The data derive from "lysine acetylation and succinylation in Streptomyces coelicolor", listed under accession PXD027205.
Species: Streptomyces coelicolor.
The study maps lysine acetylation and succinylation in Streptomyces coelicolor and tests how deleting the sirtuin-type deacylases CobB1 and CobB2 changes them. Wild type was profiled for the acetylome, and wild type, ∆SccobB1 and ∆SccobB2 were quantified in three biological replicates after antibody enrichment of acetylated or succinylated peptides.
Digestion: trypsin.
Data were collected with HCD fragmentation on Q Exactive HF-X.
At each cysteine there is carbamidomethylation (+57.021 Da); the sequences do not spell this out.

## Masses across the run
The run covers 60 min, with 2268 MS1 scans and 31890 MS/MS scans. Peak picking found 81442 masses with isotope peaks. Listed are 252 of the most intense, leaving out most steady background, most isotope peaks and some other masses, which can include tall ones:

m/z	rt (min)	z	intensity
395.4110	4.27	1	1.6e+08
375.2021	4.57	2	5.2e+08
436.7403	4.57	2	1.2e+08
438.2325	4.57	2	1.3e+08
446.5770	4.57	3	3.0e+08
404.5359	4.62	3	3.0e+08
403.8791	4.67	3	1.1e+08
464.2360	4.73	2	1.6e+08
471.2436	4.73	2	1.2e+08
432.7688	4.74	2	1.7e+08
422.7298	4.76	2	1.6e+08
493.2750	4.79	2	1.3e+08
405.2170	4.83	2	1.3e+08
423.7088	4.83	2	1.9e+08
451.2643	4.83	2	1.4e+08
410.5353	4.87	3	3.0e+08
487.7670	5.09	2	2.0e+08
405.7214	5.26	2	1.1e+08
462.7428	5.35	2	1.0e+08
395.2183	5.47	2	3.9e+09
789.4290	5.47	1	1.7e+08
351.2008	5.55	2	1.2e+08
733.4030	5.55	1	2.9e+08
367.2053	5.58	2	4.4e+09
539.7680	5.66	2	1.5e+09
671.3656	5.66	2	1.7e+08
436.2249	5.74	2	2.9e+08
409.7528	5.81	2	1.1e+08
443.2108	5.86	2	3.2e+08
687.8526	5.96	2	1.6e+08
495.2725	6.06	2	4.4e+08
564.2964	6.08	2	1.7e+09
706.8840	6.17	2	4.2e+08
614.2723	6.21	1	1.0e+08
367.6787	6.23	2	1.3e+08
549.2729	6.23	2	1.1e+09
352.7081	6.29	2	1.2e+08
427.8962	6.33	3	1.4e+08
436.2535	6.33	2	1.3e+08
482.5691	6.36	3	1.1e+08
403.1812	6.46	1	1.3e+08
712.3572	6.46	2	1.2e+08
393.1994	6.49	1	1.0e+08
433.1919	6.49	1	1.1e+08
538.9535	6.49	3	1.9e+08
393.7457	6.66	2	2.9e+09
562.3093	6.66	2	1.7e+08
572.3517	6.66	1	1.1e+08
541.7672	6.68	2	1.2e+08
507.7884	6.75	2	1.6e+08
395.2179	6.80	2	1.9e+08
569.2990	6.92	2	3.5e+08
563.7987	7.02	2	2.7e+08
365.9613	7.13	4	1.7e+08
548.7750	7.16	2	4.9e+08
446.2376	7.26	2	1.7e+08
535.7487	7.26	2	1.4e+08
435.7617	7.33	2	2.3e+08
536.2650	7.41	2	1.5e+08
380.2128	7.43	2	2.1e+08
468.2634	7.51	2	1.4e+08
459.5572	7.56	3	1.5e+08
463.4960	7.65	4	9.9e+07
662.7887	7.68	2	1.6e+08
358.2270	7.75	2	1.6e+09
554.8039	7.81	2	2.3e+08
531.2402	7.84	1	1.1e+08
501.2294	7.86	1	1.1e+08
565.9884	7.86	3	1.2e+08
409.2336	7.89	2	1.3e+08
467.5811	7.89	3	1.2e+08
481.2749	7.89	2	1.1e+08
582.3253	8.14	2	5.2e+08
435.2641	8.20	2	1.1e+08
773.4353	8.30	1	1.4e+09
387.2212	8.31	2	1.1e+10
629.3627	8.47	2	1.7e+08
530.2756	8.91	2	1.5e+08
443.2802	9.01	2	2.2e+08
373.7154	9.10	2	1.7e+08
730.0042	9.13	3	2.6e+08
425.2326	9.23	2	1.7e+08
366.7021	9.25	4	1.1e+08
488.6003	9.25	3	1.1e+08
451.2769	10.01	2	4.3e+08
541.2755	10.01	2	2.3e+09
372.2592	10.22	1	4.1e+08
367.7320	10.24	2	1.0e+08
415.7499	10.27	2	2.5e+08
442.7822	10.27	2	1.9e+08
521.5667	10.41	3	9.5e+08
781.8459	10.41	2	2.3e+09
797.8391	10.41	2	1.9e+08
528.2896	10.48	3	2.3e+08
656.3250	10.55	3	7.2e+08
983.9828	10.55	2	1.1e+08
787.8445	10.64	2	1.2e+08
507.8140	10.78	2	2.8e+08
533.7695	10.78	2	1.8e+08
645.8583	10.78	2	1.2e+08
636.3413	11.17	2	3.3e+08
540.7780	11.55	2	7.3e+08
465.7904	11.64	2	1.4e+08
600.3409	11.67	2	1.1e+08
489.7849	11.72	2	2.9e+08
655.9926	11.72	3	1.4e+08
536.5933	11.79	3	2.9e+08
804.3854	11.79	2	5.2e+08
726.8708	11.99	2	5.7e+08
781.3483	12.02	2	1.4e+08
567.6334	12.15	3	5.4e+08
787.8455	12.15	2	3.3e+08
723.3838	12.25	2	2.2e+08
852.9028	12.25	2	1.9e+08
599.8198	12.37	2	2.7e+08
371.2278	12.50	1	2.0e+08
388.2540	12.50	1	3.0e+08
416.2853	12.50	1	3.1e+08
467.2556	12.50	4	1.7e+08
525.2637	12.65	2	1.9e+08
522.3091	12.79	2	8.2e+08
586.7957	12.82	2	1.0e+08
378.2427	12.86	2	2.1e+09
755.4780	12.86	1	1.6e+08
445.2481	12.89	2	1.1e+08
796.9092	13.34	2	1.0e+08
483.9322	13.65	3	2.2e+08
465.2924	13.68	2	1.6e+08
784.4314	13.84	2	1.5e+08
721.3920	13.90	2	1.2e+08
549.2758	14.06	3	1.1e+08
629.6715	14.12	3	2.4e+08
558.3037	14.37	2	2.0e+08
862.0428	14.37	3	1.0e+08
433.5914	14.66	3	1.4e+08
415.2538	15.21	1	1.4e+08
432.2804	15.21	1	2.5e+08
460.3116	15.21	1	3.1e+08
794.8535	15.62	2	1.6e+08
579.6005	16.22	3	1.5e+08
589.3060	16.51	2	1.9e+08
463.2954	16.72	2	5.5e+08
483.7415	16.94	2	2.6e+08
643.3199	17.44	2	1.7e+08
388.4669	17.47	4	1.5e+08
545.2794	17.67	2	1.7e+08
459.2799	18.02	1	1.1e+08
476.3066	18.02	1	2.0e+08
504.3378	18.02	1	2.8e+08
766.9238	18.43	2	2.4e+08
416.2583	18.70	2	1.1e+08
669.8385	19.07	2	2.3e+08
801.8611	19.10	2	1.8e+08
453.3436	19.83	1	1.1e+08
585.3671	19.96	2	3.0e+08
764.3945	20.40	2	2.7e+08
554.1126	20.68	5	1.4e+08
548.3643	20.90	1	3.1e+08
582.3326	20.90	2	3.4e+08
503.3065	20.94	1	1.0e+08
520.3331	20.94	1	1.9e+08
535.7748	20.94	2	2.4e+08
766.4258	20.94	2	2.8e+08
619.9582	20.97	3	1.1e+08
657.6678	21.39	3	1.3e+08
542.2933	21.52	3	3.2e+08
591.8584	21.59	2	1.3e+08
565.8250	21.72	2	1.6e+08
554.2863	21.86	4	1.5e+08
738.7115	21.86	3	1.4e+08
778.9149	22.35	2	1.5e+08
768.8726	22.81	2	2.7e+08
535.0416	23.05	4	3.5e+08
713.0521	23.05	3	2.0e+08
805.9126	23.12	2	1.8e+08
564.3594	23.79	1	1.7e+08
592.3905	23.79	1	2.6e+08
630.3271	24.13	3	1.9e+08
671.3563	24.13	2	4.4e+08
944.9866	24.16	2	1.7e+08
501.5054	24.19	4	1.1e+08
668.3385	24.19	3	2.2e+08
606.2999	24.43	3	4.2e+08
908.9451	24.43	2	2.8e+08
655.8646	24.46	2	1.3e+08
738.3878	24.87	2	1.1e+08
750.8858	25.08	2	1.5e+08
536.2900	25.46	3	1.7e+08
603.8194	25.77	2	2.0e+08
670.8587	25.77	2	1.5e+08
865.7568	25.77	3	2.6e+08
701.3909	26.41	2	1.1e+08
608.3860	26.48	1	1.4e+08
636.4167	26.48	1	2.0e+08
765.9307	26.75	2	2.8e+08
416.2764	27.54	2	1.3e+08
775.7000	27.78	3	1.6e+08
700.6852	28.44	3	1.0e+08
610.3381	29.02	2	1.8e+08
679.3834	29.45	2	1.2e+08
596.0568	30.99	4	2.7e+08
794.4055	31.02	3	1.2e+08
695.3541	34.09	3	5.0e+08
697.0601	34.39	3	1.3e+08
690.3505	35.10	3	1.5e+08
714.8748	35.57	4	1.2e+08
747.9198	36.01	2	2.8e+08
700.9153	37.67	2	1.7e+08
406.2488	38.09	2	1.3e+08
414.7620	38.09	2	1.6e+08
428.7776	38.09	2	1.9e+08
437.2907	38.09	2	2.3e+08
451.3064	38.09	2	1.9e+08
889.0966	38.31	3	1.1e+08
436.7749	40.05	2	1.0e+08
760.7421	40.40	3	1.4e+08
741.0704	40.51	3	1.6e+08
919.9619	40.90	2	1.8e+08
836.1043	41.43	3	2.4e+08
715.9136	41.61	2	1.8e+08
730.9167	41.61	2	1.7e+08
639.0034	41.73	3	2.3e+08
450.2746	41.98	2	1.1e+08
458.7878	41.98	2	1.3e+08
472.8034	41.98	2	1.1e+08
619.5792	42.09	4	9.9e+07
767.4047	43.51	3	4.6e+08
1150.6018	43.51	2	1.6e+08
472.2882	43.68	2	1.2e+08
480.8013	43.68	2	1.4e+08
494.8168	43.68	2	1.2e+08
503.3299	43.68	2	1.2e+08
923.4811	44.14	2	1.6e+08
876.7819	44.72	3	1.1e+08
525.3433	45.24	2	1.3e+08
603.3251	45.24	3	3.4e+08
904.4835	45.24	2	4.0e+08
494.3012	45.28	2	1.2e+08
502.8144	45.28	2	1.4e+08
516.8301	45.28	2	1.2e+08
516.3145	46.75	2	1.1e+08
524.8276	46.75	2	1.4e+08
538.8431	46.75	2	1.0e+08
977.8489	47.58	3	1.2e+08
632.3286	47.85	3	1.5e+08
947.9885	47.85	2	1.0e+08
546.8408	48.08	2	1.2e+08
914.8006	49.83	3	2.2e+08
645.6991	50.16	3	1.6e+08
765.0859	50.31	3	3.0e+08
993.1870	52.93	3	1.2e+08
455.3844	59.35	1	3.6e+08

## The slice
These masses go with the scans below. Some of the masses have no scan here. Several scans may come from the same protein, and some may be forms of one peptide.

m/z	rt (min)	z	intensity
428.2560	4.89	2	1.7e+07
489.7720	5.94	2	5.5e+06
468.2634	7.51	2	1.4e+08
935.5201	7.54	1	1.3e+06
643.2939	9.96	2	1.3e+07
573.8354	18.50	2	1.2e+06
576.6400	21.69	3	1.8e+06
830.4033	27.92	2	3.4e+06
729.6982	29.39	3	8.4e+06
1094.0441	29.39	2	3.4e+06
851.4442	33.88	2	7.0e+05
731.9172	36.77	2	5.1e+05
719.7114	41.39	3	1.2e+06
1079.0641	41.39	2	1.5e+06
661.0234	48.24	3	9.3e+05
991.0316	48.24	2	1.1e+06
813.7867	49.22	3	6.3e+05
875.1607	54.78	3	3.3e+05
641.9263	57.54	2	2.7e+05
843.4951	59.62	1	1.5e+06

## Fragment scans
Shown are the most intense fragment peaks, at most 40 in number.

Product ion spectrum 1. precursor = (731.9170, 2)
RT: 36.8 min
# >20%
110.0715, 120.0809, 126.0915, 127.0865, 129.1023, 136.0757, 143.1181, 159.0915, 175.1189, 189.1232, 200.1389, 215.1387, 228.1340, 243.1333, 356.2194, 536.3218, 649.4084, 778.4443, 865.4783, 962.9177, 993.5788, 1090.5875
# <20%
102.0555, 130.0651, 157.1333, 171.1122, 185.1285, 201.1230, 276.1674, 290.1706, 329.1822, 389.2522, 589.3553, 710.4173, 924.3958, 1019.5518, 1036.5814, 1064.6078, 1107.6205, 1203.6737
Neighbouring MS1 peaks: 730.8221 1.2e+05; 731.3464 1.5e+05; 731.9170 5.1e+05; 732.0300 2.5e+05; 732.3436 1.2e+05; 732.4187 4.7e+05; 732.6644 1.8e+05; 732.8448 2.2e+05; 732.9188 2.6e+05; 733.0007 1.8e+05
Assignments:
175.12 y1 +R
276.17 y2 +T
389.25 y3 +L
536.32 y4 +F
649.41 y5 +I
778.44 y6 +E
865.48 y7 +S
1036.58 y8 +K(+43.01)
1107.62 y9 +A
243.13 b2 +LE
356.22 b3 +L
1019.55 y8-17
1090.59 y9-17
1203.67 y10-17
215.14 a2
157.13 int. LA-28
185.13 int. LA
102.06 E immonium
120.08 F immonium
Suggested sequence: LELAK(+43.01)SEIFLTR (0.90)

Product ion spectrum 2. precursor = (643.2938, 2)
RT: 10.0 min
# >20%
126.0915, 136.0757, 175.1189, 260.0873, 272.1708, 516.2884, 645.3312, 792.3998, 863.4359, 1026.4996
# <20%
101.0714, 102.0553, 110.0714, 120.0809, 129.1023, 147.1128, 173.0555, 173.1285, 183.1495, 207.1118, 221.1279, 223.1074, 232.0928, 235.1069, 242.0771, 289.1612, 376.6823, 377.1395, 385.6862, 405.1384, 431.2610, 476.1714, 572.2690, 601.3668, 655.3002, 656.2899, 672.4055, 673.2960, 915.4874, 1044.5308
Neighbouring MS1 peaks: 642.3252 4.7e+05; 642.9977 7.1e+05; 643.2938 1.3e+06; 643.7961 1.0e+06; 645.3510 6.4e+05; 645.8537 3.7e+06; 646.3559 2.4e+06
Assignments:
175.12 y1 +R
289.16 y2 +N
516.29 y4 +GK(+42.01)
645.33 y5 +E
792.40 y6 +F
863.44 y7 +A
1026.50 y8 +Y
173.06 b2 +DG
260.09 b3 +S
242.08 b3-18
405.14 b4-18
232.09 a3
207.11 int. YA-28
235.11 int. YA
102.06 E immonium
120.08 F immonium
126.09 K(ac)-17 immonium
136.08 Y immonium
Suggested sequence: DGSYAFEGK(+42.01)NR (0.99)

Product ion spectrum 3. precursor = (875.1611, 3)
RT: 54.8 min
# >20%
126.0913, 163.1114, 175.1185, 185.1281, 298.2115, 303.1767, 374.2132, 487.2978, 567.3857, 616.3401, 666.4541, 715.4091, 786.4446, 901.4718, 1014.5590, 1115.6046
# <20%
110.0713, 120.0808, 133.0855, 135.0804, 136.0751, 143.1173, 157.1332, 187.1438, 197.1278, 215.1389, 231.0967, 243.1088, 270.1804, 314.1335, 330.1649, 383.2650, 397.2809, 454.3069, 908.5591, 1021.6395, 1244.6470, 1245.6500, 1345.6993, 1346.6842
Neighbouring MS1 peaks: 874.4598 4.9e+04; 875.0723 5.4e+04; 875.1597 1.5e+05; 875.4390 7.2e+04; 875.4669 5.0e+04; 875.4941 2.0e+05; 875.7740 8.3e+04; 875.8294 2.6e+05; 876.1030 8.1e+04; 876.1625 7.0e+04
Assignments:
175.12 y1 +R
303.18 y2 +Q
374.21 y3 +A
487.30 y4 +L
616.34 y5 +E
715.41 y6 +V
786.44 y7 +A
901.47 y8 +D
1014.56 y9 +L
1115.60 y10 +T
1244.65 y11 +E
1345.70 y12 +T
185.13 b2 +AL
298.21 b3 +L
397.28 b4 +V
567.39 b5 +K(+42.01)
666.45 b6 +V
908.56 b8 +NQ
1021.64 b9 +I
157.13 a2
187.14 int. LT-28
197.13 int. LT-18
215.14 int. LT
231.10 int. TE
243.11 int. NQ
270.18 int. VK(+42.01)
330.16 int. TLD
383.27 int. LVK(+42.01)
126.09 K(ac)-17 immonium
143.12 K(ac) immonium
1245.65 y11 iso1
Suggested sequence: ALLVK(+42.01)VNQIGSLTETLDAVELAQR (0.99)

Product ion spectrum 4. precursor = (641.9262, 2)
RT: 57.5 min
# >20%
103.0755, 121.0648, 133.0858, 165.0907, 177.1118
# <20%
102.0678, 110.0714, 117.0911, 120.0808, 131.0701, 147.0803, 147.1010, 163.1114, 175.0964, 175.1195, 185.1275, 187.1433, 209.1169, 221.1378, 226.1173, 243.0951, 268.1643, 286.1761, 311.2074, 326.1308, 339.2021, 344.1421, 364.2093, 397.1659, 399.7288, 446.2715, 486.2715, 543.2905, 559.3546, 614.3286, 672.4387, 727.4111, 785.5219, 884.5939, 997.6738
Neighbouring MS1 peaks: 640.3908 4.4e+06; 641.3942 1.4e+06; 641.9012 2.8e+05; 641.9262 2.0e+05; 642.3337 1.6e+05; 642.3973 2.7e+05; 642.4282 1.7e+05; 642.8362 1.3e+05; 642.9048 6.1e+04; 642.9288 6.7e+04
Assignments:
175.12 y1 +R
446.27 y4 +SAI
559.35 y5 +L
672.44 y6 +L
785.52 y7 +I
884.59 y8 +V
997.67 y9 +I
185.13 b2 +LA
286.18 b3 +T
268.16 b3-18
Suggested sequence: LATIVILLSAIR (0.90)

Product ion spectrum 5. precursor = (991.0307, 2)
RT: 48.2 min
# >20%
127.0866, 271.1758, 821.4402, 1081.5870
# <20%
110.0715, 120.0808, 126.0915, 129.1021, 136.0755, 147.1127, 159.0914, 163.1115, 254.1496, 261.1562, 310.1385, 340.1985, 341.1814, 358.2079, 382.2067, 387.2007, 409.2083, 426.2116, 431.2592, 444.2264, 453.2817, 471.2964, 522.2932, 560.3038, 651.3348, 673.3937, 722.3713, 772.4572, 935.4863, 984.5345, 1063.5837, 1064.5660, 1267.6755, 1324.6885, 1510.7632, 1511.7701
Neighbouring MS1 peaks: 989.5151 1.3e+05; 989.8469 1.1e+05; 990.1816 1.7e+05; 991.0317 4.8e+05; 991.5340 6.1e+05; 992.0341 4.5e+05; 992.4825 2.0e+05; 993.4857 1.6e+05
Assignments:
147.11 y1 +K
261.16 y2 +N
431.26 y4 +AV
560.30 y5 +E
673.39 y6 +I
772.46 y7 +V
984.53 y9 +PD
1081.59 y10 +P
1267.68 y11 +W
1324.69 y12 +G
1510.76 y13 +W
271.18 b2 +VK(+43.01)
358.21 b3 +S
471.30 b4 +L
129.10 y1-18
1063.58 y10-18
1064.57 y10-17
254.15 b2-17
340.20 b3-18
341.18 b3-17
453.28 b4-18
310.14 int. PPD
387.20 int. SLW
409.21 int. PPDV
444.23 int. SLWG
522.29 int. PPDVI
651.33 int. PPDVIE
159.09 W immonium
1511.77 y13 iso1
Suggested sequence: VK(+43.01)SLWGWPPDVIEAVNK (0.85)

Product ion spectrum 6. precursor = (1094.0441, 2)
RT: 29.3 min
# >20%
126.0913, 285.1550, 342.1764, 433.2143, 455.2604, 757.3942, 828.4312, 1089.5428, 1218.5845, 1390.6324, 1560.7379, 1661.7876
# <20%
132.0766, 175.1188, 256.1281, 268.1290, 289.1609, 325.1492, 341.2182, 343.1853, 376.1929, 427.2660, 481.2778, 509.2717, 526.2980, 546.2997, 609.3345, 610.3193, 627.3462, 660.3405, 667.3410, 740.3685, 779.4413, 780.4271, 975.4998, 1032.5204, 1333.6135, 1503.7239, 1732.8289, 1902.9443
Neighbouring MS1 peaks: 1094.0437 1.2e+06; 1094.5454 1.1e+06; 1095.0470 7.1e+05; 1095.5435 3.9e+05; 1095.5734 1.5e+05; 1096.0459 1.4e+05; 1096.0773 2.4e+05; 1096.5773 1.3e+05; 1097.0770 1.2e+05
Assignments:
175.12 y1 +R
289.16 y2 +N
376.19 y3 +S
433.21 y4 +G
546.30 y5 +L
660.34 y6 +N
757.39 y7 +P
828.43 y8 +A
975.50 y9 +F
1032.52 y10 +G
1089.54 y11 +G
1218.58 y12 +E
1333.61 y13 +D
1390.63 y14 +G
1503.72 y15 +L
1560.74 y16 +G
1661.79 y17 +T
1732.83 y18 +A
1902.94 y20 +GL
285.16 b2 +NK(+42.01)
342.18 b3 +G
455.26 b4 +L
526.30 b5 +A
627.35 b6 +T
740.37 y7-17
268.13 b2-17
325.15 b3-17
509.27 b5-17
609.33 b6-18
610.32 b6-17
667.34 b7-17
779.44 b8-18
780.43 b8-17
427.27 a4
341.22 int. K(+42.01)GL
126.09 K(ac)-17 immonium
Suggested sequence: NK(+42.01)GLATGLGDEGGFAPNLGSNR (0.99)

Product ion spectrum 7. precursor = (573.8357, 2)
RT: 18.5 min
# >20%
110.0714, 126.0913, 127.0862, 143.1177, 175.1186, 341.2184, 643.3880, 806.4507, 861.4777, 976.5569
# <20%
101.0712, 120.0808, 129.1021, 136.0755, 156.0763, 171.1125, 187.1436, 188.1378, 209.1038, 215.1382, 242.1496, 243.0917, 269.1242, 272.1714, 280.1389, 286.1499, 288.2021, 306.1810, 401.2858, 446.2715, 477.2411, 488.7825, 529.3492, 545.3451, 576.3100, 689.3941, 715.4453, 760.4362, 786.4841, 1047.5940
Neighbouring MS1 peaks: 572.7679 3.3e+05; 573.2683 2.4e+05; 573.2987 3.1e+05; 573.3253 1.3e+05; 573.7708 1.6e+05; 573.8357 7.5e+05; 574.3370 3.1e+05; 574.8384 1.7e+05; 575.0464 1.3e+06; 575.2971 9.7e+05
Assignments:
175.12 y1 +R
288.20 y2 +L
401.29 y3 +L
529.35 y4 +Q
643.39 y5 +N
806.45 y6 +Y
976.56 y7 +K(+42.01)
488.78 y7(2+)
1047.59 y8 +A
171.11 b2 +VA
341.22 b3 +K(+42.01)
143.12 a2
242.15 int. AK(+42.01)
101.07 Q immonium
126.09 K(ac)-17 immonium
136.08 Y immonium
Suggested sequence: VAK(+42.01)YNQLLR (0.99)

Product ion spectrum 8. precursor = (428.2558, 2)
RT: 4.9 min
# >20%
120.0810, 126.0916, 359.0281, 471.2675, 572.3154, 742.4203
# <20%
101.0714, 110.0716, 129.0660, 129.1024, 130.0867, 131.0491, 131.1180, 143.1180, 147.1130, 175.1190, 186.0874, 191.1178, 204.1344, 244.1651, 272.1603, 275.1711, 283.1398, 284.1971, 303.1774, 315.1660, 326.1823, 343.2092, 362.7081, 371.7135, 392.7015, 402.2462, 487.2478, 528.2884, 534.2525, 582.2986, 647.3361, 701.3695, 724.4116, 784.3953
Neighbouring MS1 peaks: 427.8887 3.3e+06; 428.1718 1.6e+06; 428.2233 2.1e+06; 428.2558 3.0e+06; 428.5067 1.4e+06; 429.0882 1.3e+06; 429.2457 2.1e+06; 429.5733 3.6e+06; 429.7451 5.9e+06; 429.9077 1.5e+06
Assignments:
175.12 y1 +R
343.21 y3 +PA
471.27 y5 +GA
572.32 y6 +T
742.42 y7 +K(+42.01)
371.71 y7(2+)
284.20 b2 +IK(+42.01)
326.18 y3-17
724.41 y7-18
362.71 y7-18(2+)
101.07 int. GA-28
129.07 int. GA
244.17 int. K(+42.01)T-28
272.16 int. K(+42.01)T
126.09 K(ac)-17 immonium
143.12 K(ac) immonium
Suggested sequence: IK(+42.01)TGAPAR (0.99)

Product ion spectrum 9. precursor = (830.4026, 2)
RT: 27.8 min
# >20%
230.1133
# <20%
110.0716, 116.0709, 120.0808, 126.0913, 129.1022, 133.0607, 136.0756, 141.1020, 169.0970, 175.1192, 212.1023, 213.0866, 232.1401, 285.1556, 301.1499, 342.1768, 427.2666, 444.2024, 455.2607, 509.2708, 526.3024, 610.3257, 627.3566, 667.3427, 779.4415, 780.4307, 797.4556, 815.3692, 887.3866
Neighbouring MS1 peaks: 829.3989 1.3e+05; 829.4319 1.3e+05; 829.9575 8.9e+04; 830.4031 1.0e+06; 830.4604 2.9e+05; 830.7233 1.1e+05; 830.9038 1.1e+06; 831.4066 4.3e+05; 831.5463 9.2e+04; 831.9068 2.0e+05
Compared with scan 6, this peptide measures about 527.28 Da lighter. The peaks in common include scan 6's b2, b3, b4 and b5. Moved by the same mass: scan 6's y6 to 133.06 (y1 here), y7 to 230.11 (y2 here), y8 to 301.15 (y3 here).
Assignments:
133.06 y1 +N
230.11 y2 +P
301.15 y3 +A
285.16 b2 +NK(+42.01)
342.18 b3 +G
455.26 b4 +L
526.30 b5 +A
797.46 b8 +TGL
212.10 y2-18
213.09 y2-17
509.27 b5-17
667.34 b7-17
779.44 b8-18
780.43 b8-17
427.27 a4
141.10 int. AP-28
169.10 int. AP
120.08 F immonium
126.09 K(ac)-17 immonium
Suggested sequence: NK(+42.01)GLATGLGDEGGFAPN (0.99)

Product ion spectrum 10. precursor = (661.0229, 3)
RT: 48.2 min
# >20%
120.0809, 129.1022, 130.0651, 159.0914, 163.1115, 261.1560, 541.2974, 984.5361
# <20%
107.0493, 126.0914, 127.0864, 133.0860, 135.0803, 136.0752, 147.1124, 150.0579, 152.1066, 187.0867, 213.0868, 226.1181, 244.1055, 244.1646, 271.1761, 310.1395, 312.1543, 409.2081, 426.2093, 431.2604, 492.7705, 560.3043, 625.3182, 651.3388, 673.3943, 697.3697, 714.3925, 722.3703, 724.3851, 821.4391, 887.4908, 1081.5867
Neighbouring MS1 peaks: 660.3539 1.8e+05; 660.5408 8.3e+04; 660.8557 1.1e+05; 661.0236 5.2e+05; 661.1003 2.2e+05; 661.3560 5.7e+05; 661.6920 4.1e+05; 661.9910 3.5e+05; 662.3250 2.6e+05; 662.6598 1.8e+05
Same neutral mass as scan 5, in a different charge state and at about the same time. The peaks in common include scan 5's b2, y1, y2, y4, y5, y9 and y10.
Assignments:
147.11 y1 +K
261.16 y2 +N
431.26 y4 +AV
560.30 y5 +E
887.49 y8 +DVI
984.54 y9 +P
492.77 y9(2+)
1081.59 y10 +P
541.30 y10(2+)
271.18 b2 +VK(+43.01)
714.39 b6
129.10 y1-18
127.09 b2-18(2+)
697.37 b6-17
213.09 int. PD
244.11 int. WG
310.14 int. PPD
312.15 int. PDV
409.21 int. PPDV
625.32 int. PDVIEA
651.34 int. PPDVIE
159.09 W immonium
Suggested sequence: VK(+43.01)SLWGWPPDVIEAVNK (0.75) or (+43.01)-VKSLWGWPPDVIEAVNK (0.15)

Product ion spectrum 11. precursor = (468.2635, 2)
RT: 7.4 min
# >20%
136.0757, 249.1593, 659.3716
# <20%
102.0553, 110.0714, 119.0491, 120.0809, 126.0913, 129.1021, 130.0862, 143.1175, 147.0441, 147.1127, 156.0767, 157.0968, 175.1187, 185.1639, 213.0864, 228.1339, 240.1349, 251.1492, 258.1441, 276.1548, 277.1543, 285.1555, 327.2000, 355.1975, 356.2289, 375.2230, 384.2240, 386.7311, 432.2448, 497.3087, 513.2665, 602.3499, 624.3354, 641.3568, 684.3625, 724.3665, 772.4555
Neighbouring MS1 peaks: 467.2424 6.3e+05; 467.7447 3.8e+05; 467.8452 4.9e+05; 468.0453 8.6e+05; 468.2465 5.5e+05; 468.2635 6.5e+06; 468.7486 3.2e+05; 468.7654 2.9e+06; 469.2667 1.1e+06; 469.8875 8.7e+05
Assignments:
147.11 y1 +K
276.15 y2 +E
375.22 y3 +V
432.24 y4 +G
602.35 y5 +K(+42.01)
659.37 y6 +G
772.46 y7 +L
386.73 y7(2+)
277.15 b2 +YL
129.10 y1-18
130.09 y1-17
258.14 y2-18
641.36 y6-18
249.16 a2
157.10 int. GV
228.13 int. GK(+42.01)
285.16 int. GK(+42.01)G
327.20 int. K(+42.01)GV
384.22 int. GK(+42.01)GV
102.06 E immonium
126.09 K(ac)-17 immonium
136.08 Y immonium
143.12 K(ac) immonium
Suggested sequence: YLGK(+42.01)GVEK (0.99)

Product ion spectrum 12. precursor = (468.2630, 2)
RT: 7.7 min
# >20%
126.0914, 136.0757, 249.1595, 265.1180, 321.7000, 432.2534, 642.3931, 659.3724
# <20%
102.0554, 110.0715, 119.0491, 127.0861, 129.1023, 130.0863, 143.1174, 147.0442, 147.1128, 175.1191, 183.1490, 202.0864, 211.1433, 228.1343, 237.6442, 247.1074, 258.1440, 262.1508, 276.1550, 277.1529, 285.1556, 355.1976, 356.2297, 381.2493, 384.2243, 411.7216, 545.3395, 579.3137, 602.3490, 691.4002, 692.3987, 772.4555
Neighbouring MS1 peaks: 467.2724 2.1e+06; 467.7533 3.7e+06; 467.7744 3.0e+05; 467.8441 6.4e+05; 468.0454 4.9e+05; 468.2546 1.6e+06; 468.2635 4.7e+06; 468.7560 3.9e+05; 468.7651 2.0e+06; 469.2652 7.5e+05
The same precursor as scan 11 and at about the same time. The peaks in common include scan 11's b2, y1, y2, y5, y6 and y7.
Assignments:
147.11 y1 +K
276.16 y2 +E
602.35 y5 +K(+42.01)GV
659.37 y6 +G
772.46 y7 +L
277.15 b2 +YL
129.10 y1-18
130.09 y1-17
258.14 y2-18
249.16 a2
228.13 int. GK(+42.01)
285.16 int. GK(+42.01)G
384.22 int. GK(+42.01)GV
102.06 E immonium
126.09 K(ac)-17 immonium
136.08 Y immonium
143.12 K(ac) immonium
Suggested sequence: YLGK(+42.01)GVEK (0.99)

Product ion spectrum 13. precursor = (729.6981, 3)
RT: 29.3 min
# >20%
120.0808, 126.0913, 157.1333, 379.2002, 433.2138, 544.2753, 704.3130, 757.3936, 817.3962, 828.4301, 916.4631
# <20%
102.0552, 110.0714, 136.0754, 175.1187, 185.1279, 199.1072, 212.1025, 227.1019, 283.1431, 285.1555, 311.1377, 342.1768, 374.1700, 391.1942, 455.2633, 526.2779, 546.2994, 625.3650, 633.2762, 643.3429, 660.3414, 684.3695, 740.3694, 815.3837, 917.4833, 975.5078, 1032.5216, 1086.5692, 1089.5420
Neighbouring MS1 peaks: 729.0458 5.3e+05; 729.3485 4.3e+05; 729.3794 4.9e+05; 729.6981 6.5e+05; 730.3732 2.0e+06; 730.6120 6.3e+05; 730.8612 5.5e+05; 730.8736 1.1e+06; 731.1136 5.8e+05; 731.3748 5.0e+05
Same neutral mass as scan 6, in a different charge state and at about the same time. Shared peaks include scan 6's y4, y5, y6, y7, y8, y9, y10 and y11.
Assignments:
175.12 y1 +R
433.21 y4 +GSN
546.30 y5 +L
660.34 y6 +N
757.39 y7 +P
379.20 y7(2+)
828.43 y8 +A
975.51 y9 +F
1032.52 y10 +G
1089.54 y11 +G
285.16 b2 +NK(+42.01)
342.18 b3 +G
455.26 b4 +L
684.37 b7 +ATG
740.37 y7-17
157.13 int. LA-28
185.13 int. LA
212.10 int. PN
102.06 E immonium
120.08 F immonium
126.09 K(ac)-17 immonium
Suggested sequence: NK(+42.01)GLATGLGDEGGFAPNLGSNR (0.99)

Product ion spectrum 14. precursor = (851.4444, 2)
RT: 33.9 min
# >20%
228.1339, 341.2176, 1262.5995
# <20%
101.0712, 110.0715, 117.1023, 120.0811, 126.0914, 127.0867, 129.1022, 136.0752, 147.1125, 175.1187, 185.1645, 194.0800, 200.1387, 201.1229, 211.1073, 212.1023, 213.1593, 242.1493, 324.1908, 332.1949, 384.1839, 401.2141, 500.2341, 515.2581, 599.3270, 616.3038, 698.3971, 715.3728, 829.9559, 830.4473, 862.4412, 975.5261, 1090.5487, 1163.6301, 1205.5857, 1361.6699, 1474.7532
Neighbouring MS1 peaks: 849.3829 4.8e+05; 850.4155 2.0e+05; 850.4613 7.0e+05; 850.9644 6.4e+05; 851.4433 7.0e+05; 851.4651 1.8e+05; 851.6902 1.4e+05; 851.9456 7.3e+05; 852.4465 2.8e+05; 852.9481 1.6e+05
Assignments:
175.12 y1 +R
401.21 y3 +PE
515.26 y4 +N
616.30 y5 +T
715.37 y6 +V
862.44 y7 +F
975.53 y8 +L
1090.55 y9 +D
1205.59 y10 +D
1262.60 y11 +G
1361.67 y12 +V
1474.75 y13 +L
228.13 b2 +VQ
341.22 b3 +L
384.18 y3-17
211.11 b2-17
324.19 b3-17
200.14 a2
185.16 int. LV-28
201.12 int. VT
212.10 int. NP
213.16 int. LV
242.15 int. QL
101.07 Q immonium
120.08 F immonium
Suggested sequence: VQLVGDDLFVTNPER (0.99)

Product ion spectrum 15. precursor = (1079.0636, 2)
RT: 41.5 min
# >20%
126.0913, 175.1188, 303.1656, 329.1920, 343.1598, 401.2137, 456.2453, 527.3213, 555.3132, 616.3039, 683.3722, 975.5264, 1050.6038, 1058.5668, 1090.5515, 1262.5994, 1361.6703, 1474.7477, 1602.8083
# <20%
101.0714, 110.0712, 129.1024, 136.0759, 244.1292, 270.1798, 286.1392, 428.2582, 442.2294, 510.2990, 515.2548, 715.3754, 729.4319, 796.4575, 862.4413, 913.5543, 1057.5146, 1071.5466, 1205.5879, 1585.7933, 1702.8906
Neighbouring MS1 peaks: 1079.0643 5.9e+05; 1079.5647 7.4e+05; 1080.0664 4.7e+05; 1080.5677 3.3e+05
Against scan 14, the neutral mass is about 455.24 Da heavier. Shared peaks include that scan's y6, y7, y8, y9, y10, y11, y12 and y13. Moved by the same mass: scan 14's b2 to 683.37 (b6 here), b3 to 796.46 (b7 here).
Assignments:
175.12 y1 +R
401.21 y3 +PE
515.25 y4 +N
616.30 y5 +T
715.38 y6 +V
862.44 y7 +F
975.53 y8 +L
1090.55 y9 +D
1205.59 y10 +D
1262.60 y11 +G
1361.67 y12 +V
1474.75 y13 +L
1602.81 y14 +Q
286.14 b3 +LGD
456.25 b4 +K(+42.01)
555.31 b5 +V
683.37 b6 +Q
796.46 b7 +L
1585.79 y14-17
527.32 a5
270.18 int. K(+42.01)V
343.16 int. GDK(+42.01)
442.23 int. GDK(+42.01)V
101.07 Q immonium
126.09 K(ac)-17 immonium
Suggested sequence: LGDK(+42.01)VQLVGDDLFVTNPER (0.99)

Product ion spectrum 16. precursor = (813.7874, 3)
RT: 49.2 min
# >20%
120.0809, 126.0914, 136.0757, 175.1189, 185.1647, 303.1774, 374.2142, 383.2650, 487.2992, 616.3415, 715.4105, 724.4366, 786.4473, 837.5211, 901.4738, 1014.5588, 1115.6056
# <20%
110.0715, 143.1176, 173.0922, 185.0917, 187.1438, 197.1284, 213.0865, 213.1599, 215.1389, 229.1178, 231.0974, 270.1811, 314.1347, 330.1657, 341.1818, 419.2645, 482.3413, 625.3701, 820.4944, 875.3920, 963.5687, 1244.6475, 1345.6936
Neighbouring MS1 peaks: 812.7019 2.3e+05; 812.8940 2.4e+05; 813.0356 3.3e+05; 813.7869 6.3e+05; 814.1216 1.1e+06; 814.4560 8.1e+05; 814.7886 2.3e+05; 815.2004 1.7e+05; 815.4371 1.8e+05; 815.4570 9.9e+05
Compared with scan 3, the neutral mass is about 184.12 Da lighter. Recurring here: scan 3's y5, y6, y7, y8, y9, y10, y11 and y12. Shifted by that mass: that scan's b4 to 213.16 (b2 here), b5 to 383.27 (b3 here), b8 to 724.44 (b6 here), b9 to 837.52 (b7 here).
Assignments:
175.12 y1 +R
303.18 y2 +Q
374.21 y3 +A
487.30 y4 +L
616.34 y5 +E
715.41 y6 +V
786.45 y7 +A
901.47 y8 +D
1014.56 y9 +L
1115.61 y10 +T
1244.65 y11 +E
1345.69 y12 +T
213.16 b2 +LV
383.27 b3 +K(+42.01)
724.44 b6 +VNQ
837.52 b7 +I
419.26 b7(2+)
820.49 b7-17
963.57 b9-18
185.16 a2
187.14 int. LT-28
197.13 int. LT-18
213.09 int. TE-18
215.14 int. LT
229.12 int. LD
231.10 int. TE
270.18 int. VK(+42.01)
330.17 int. TLD
126.09 K(ac)-17 immonium
143.12 K(ac) immonium
Suggested sequence: LVK(+42.01)VNQIGSLTETLDAVELAQR (0.99)

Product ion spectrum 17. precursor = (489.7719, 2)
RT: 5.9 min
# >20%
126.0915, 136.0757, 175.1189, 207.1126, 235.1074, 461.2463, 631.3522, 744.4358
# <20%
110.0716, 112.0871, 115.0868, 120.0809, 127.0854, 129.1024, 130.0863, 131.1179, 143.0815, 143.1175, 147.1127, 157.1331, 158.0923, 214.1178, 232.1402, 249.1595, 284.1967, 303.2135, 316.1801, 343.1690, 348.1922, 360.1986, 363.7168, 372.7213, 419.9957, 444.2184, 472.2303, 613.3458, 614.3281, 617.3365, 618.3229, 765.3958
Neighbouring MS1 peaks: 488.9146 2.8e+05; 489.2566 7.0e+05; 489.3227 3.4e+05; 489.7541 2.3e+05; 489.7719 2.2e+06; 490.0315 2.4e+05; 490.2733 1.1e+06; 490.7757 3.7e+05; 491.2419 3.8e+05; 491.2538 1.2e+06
Assignments:
175.12 y1 +R
232.14 y2 +G
360.20 y3 +Q
461.25 y4 +T
631.35 y5 +K(+42.01)
316.18 y5(2+)
744.44 y6 +I
372.72 y6(2+)
235.11 b2 +AY
348.19 b3 +I
158.09 y1-17
343.17 y3-17
444.22 y4-17
613.35 y5-18
614.33 y5-17
363.72 y6-18(2+)
207.11 a2
284.20 int. IK(+42.01)
112.09 R-17 immonium
126.09 K(ac)-17 immonium
136.08 Y immonium
143.12 K(ac) immonium
Suggested sequence: AYIK(+42.01)TQGR (0.99)

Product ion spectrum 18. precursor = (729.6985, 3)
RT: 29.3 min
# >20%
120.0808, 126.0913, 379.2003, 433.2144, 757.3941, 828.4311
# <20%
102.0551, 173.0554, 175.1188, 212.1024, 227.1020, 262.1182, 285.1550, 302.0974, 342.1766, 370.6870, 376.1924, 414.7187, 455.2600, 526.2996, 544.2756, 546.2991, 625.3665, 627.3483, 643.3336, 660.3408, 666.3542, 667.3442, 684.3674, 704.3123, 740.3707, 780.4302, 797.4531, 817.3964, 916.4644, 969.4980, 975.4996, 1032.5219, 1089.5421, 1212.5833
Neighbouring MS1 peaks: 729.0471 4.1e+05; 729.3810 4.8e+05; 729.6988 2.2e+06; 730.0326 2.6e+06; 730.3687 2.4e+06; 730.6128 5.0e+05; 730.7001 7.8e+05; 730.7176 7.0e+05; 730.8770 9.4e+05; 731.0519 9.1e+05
The same neutral mass as scan 6, in a different charge state and at about the same time. The peaks in common include that scan's y4, y5, y6, y7, y8, y9, y10 and y11.
Assignments:
175.12 y1 +R
376.19 y3 +SN
433.21 y4 +G
546.30 y5 +L
660.34 y6 +N
757.39 y7 +P
379.20 y7(2+)
828.43 y8 +A
414.72 y8(2+)
975.50 y9 +F
1032.52 y10 +G
1089.54 y11 +G
285.16 b2 +NK(+42.01)
342.18 b3 +G
455.26 b4 +L
526.30 b5 +A
627.35 b6 +T
684.37 b7 +G
797.45 b8 +L
969.50 b10 +GD
1212.58 b13 +EGG
740.37 y7-17
370.69 y7-17(2+)
666.35 b7-18
667.34 b7-17
780.43 b8-17
173.06 int. GD
212.10 int. PN
262.12 int. GGF
302.10 int. GDE
102.06 E immonium
120.08 F immonium
126.09 K(ac)-17 immonium
Suggested sequence: NK(+42.01)GLATGLGDEGGFAPNLGSNR (0.98)

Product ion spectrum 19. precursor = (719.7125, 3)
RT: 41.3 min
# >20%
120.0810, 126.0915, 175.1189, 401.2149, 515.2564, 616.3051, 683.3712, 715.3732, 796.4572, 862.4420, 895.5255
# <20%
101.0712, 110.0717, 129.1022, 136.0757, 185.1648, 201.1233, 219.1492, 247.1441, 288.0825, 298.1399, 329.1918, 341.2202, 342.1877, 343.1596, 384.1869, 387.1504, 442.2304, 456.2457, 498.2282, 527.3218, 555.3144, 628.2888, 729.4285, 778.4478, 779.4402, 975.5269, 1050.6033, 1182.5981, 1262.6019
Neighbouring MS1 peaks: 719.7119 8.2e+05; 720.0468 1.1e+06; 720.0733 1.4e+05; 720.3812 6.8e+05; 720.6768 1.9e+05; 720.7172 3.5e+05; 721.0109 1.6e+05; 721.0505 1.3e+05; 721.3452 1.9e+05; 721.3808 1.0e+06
The same neutral mass as scan 15, in a different charge state and at about the same time. Shared peaks include scan 15's y1, y3, y4, y5, y6, y7, y8 and y11.
Assignments:
175.12 y1 +R
401.21 y3 +PE
515.26 y4 +N
616.31 y5 +T
715.37 y6 +V
862.44 y7 +F
975.53 y8 +L
1262.60 y11 +GDD
456.25 b4
555.31 b5 +V
683.37 b6 +Q
342.19 b6(2+)
796.46 b7 +L
895.53 b8 +V
1182.60 b11 +GDD
384.19 y3-17
498.23 y4-17
778.45 b7-18
527.32 a5
201.12 int. VT
219.15 int. FV-28
247.14 int. FV
288.08 int. GDD
341.22 int. VQL
343.16 int. GDK(+42.01)
387.15 int. VGDD
442.23 int. GDK(+42.01)V
101.07 Q immonium
120.08 F immonium
126.09 K(ac)-17 immonium
Suggested sequence: LGDK(+42.01)VQLVGDDLFVTNPER (0.98)

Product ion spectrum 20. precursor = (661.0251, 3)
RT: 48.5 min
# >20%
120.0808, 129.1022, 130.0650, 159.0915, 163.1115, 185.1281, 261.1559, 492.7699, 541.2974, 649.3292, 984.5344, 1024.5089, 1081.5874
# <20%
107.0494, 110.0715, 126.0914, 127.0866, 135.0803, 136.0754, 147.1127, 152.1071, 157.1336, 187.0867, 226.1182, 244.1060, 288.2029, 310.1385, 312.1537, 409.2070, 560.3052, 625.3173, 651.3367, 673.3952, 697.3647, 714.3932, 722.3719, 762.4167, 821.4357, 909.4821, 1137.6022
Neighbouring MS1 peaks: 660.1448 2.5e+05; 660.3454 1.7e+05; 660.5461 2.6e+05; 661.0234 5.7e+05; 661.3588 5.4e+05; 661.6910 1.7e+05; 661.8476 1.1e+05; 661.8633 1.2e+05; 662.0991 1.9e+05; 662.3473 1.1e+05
Assignments:
147.11 y1 +K
261.16 y2 +N
560.31 y5 +EAV
984.53 y9
492.77 y9(2+)
1081.59 y10 +P
541.30 y10(2+)
714.39 b6
129.10 y1-18
127.09 b2-18(2+)
697.36 b6-17
244.11 int. WG
310.14 int. PPD
312.15 int. PDV
409.21 int. PPDV
625.32 int. PDVIEA
651.34 int. PPDVIE
159.09 W immonium
Suggested sequence: VK(+43.01)SLWGWPPDVIEAVNK (0.35) or (+43.01)-VKSLWGWPPDVIEAVNK (0.05)

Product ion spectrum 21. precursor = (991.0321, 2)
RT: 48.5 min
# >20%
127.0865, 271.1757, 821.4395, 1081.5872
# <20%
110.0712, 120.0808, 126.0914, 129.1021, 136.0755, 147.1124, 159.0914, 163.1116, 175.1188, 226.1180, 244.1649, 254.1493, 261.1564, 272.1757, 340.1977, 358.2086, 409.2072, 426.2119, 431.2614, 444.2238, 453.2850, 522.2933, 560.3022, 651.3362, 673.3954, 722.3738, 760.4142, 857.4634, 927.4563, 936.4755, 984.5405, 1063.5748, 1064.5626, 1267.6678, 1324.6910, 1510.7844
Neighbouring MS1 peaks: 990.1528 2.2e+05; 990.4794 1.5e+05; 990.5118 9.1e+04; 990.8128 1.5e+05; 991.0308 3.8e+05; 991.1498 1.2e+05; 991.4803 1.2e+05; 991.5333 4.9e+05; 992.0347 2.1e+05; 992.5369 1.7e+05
Same precursor as scan 5 and at about the same time. The peaks in common include scan 5's y4, y5, y6, y9, y10, y11, y12 and y13.
Assignments:
147.11 y1 +K
261.16 y2 +N
431.26 y4 +AV
560.30 y5 +E
673.40 y6 +I
984.54 y9 +PDV
1081.59 y10 +P
1267.67 y11 +W
1324.69 y12 +G
1510.78 y13 +W
271.18 b2 +VK(+43.01)
358.21 b3 +S
129.10 y1-18
1063.57 y10-18
1064.56 y10-17
254.15 b2-17
340.20 b3-18
453.29 b4-18
409.21 int. PPDV
444.22 int. SLWG
522.29 int. PPDVI
651.34 int. PPDVIE
159.09 W immonium
Suggested sequence: VK(+43.01)SLWGWPPDVIEAVNK (0.90)

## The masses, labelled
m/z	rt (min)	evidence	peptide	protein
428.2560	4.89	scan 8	IK(+42.01)TGAPAR	eno1
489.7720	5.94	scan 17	AYIK(+42.01)TQGR	DUF262 domain-containing protein (Q9XAG9)
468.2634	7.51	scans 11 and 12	YLGK(+42.01)GVEK	eno1
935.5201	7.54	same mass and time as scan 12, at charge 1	YLGK(+42.01)GVEK	eno1
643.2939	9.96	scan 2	DGSYAFEGK(+42.01)NR	eno1
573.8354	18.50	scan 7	VAK(+42.01)YNQLLR	eno1
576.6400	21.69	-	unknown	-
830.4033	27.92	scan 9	NK(+42.01)GLATGLGDEGGFAPN	eno1
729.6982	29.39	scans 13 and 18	NK(+42.01)GLATGLGDEGGFAPNLGSNR	eno1
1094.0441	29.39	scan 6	NK(+42.01)GLATGLGDEGGFAPNLGSNR	eno1
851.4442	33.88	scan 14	VQLVGDDLFVTNPER	eno1
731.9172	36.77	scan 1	LELAK(+43.01)SEIFLTR	DUF262 domain-containing protein (Q9XAG9)
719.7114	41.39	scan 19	LGDK(+42.01)VQLVGDDLFVTNPER	eno1
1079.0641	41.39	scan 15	LGDK(+42.01)VQLVGDDLFVTNPER	eno1
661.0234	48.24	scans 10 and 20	VK(+43.01)SLWGWPPDVIEAVNK (site uncertain)	DUF262 domain-containing protein (Q9XAG9)
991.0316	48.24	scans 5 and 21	VK(+43.01)SLWGWPPDVIEAVNK	DUF262 domain-containing protein (Q9XAG9)
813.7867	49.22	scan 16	LVK(+42.01)VNQIGSLTETLDAVELAQR	eno1
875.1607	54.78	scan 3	ALLVK(+42.01)VNQIGSLTETLDAVELAQR	eno1
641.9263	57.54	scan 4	LATIVILLSAIR	DUF262 domain-containing protein (Q9XAG9)
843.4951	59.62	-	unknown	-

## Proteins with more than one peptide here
- Scans 1, 4, 5, 10, 17 and 21: 4 peptides of DUF262 domain-containing protein (SCO5329, Q9XAG9). These scans cover residues 86-97, 107-114, 507-518 and 542-558 of its 565 residues. Scan 20 may belong here too.
- Scans 2, 3, 6, 7, 8, 9, 11, 12, 13, 14, 15, 16, 18 and 19: 10 peptides of Enolase 1 (eno1, Q9F2Q3). These scans cover residues 59-66, 195-216, 251-261, 301-319, 331-354, 385-392 and 396-404 of its 426 residues.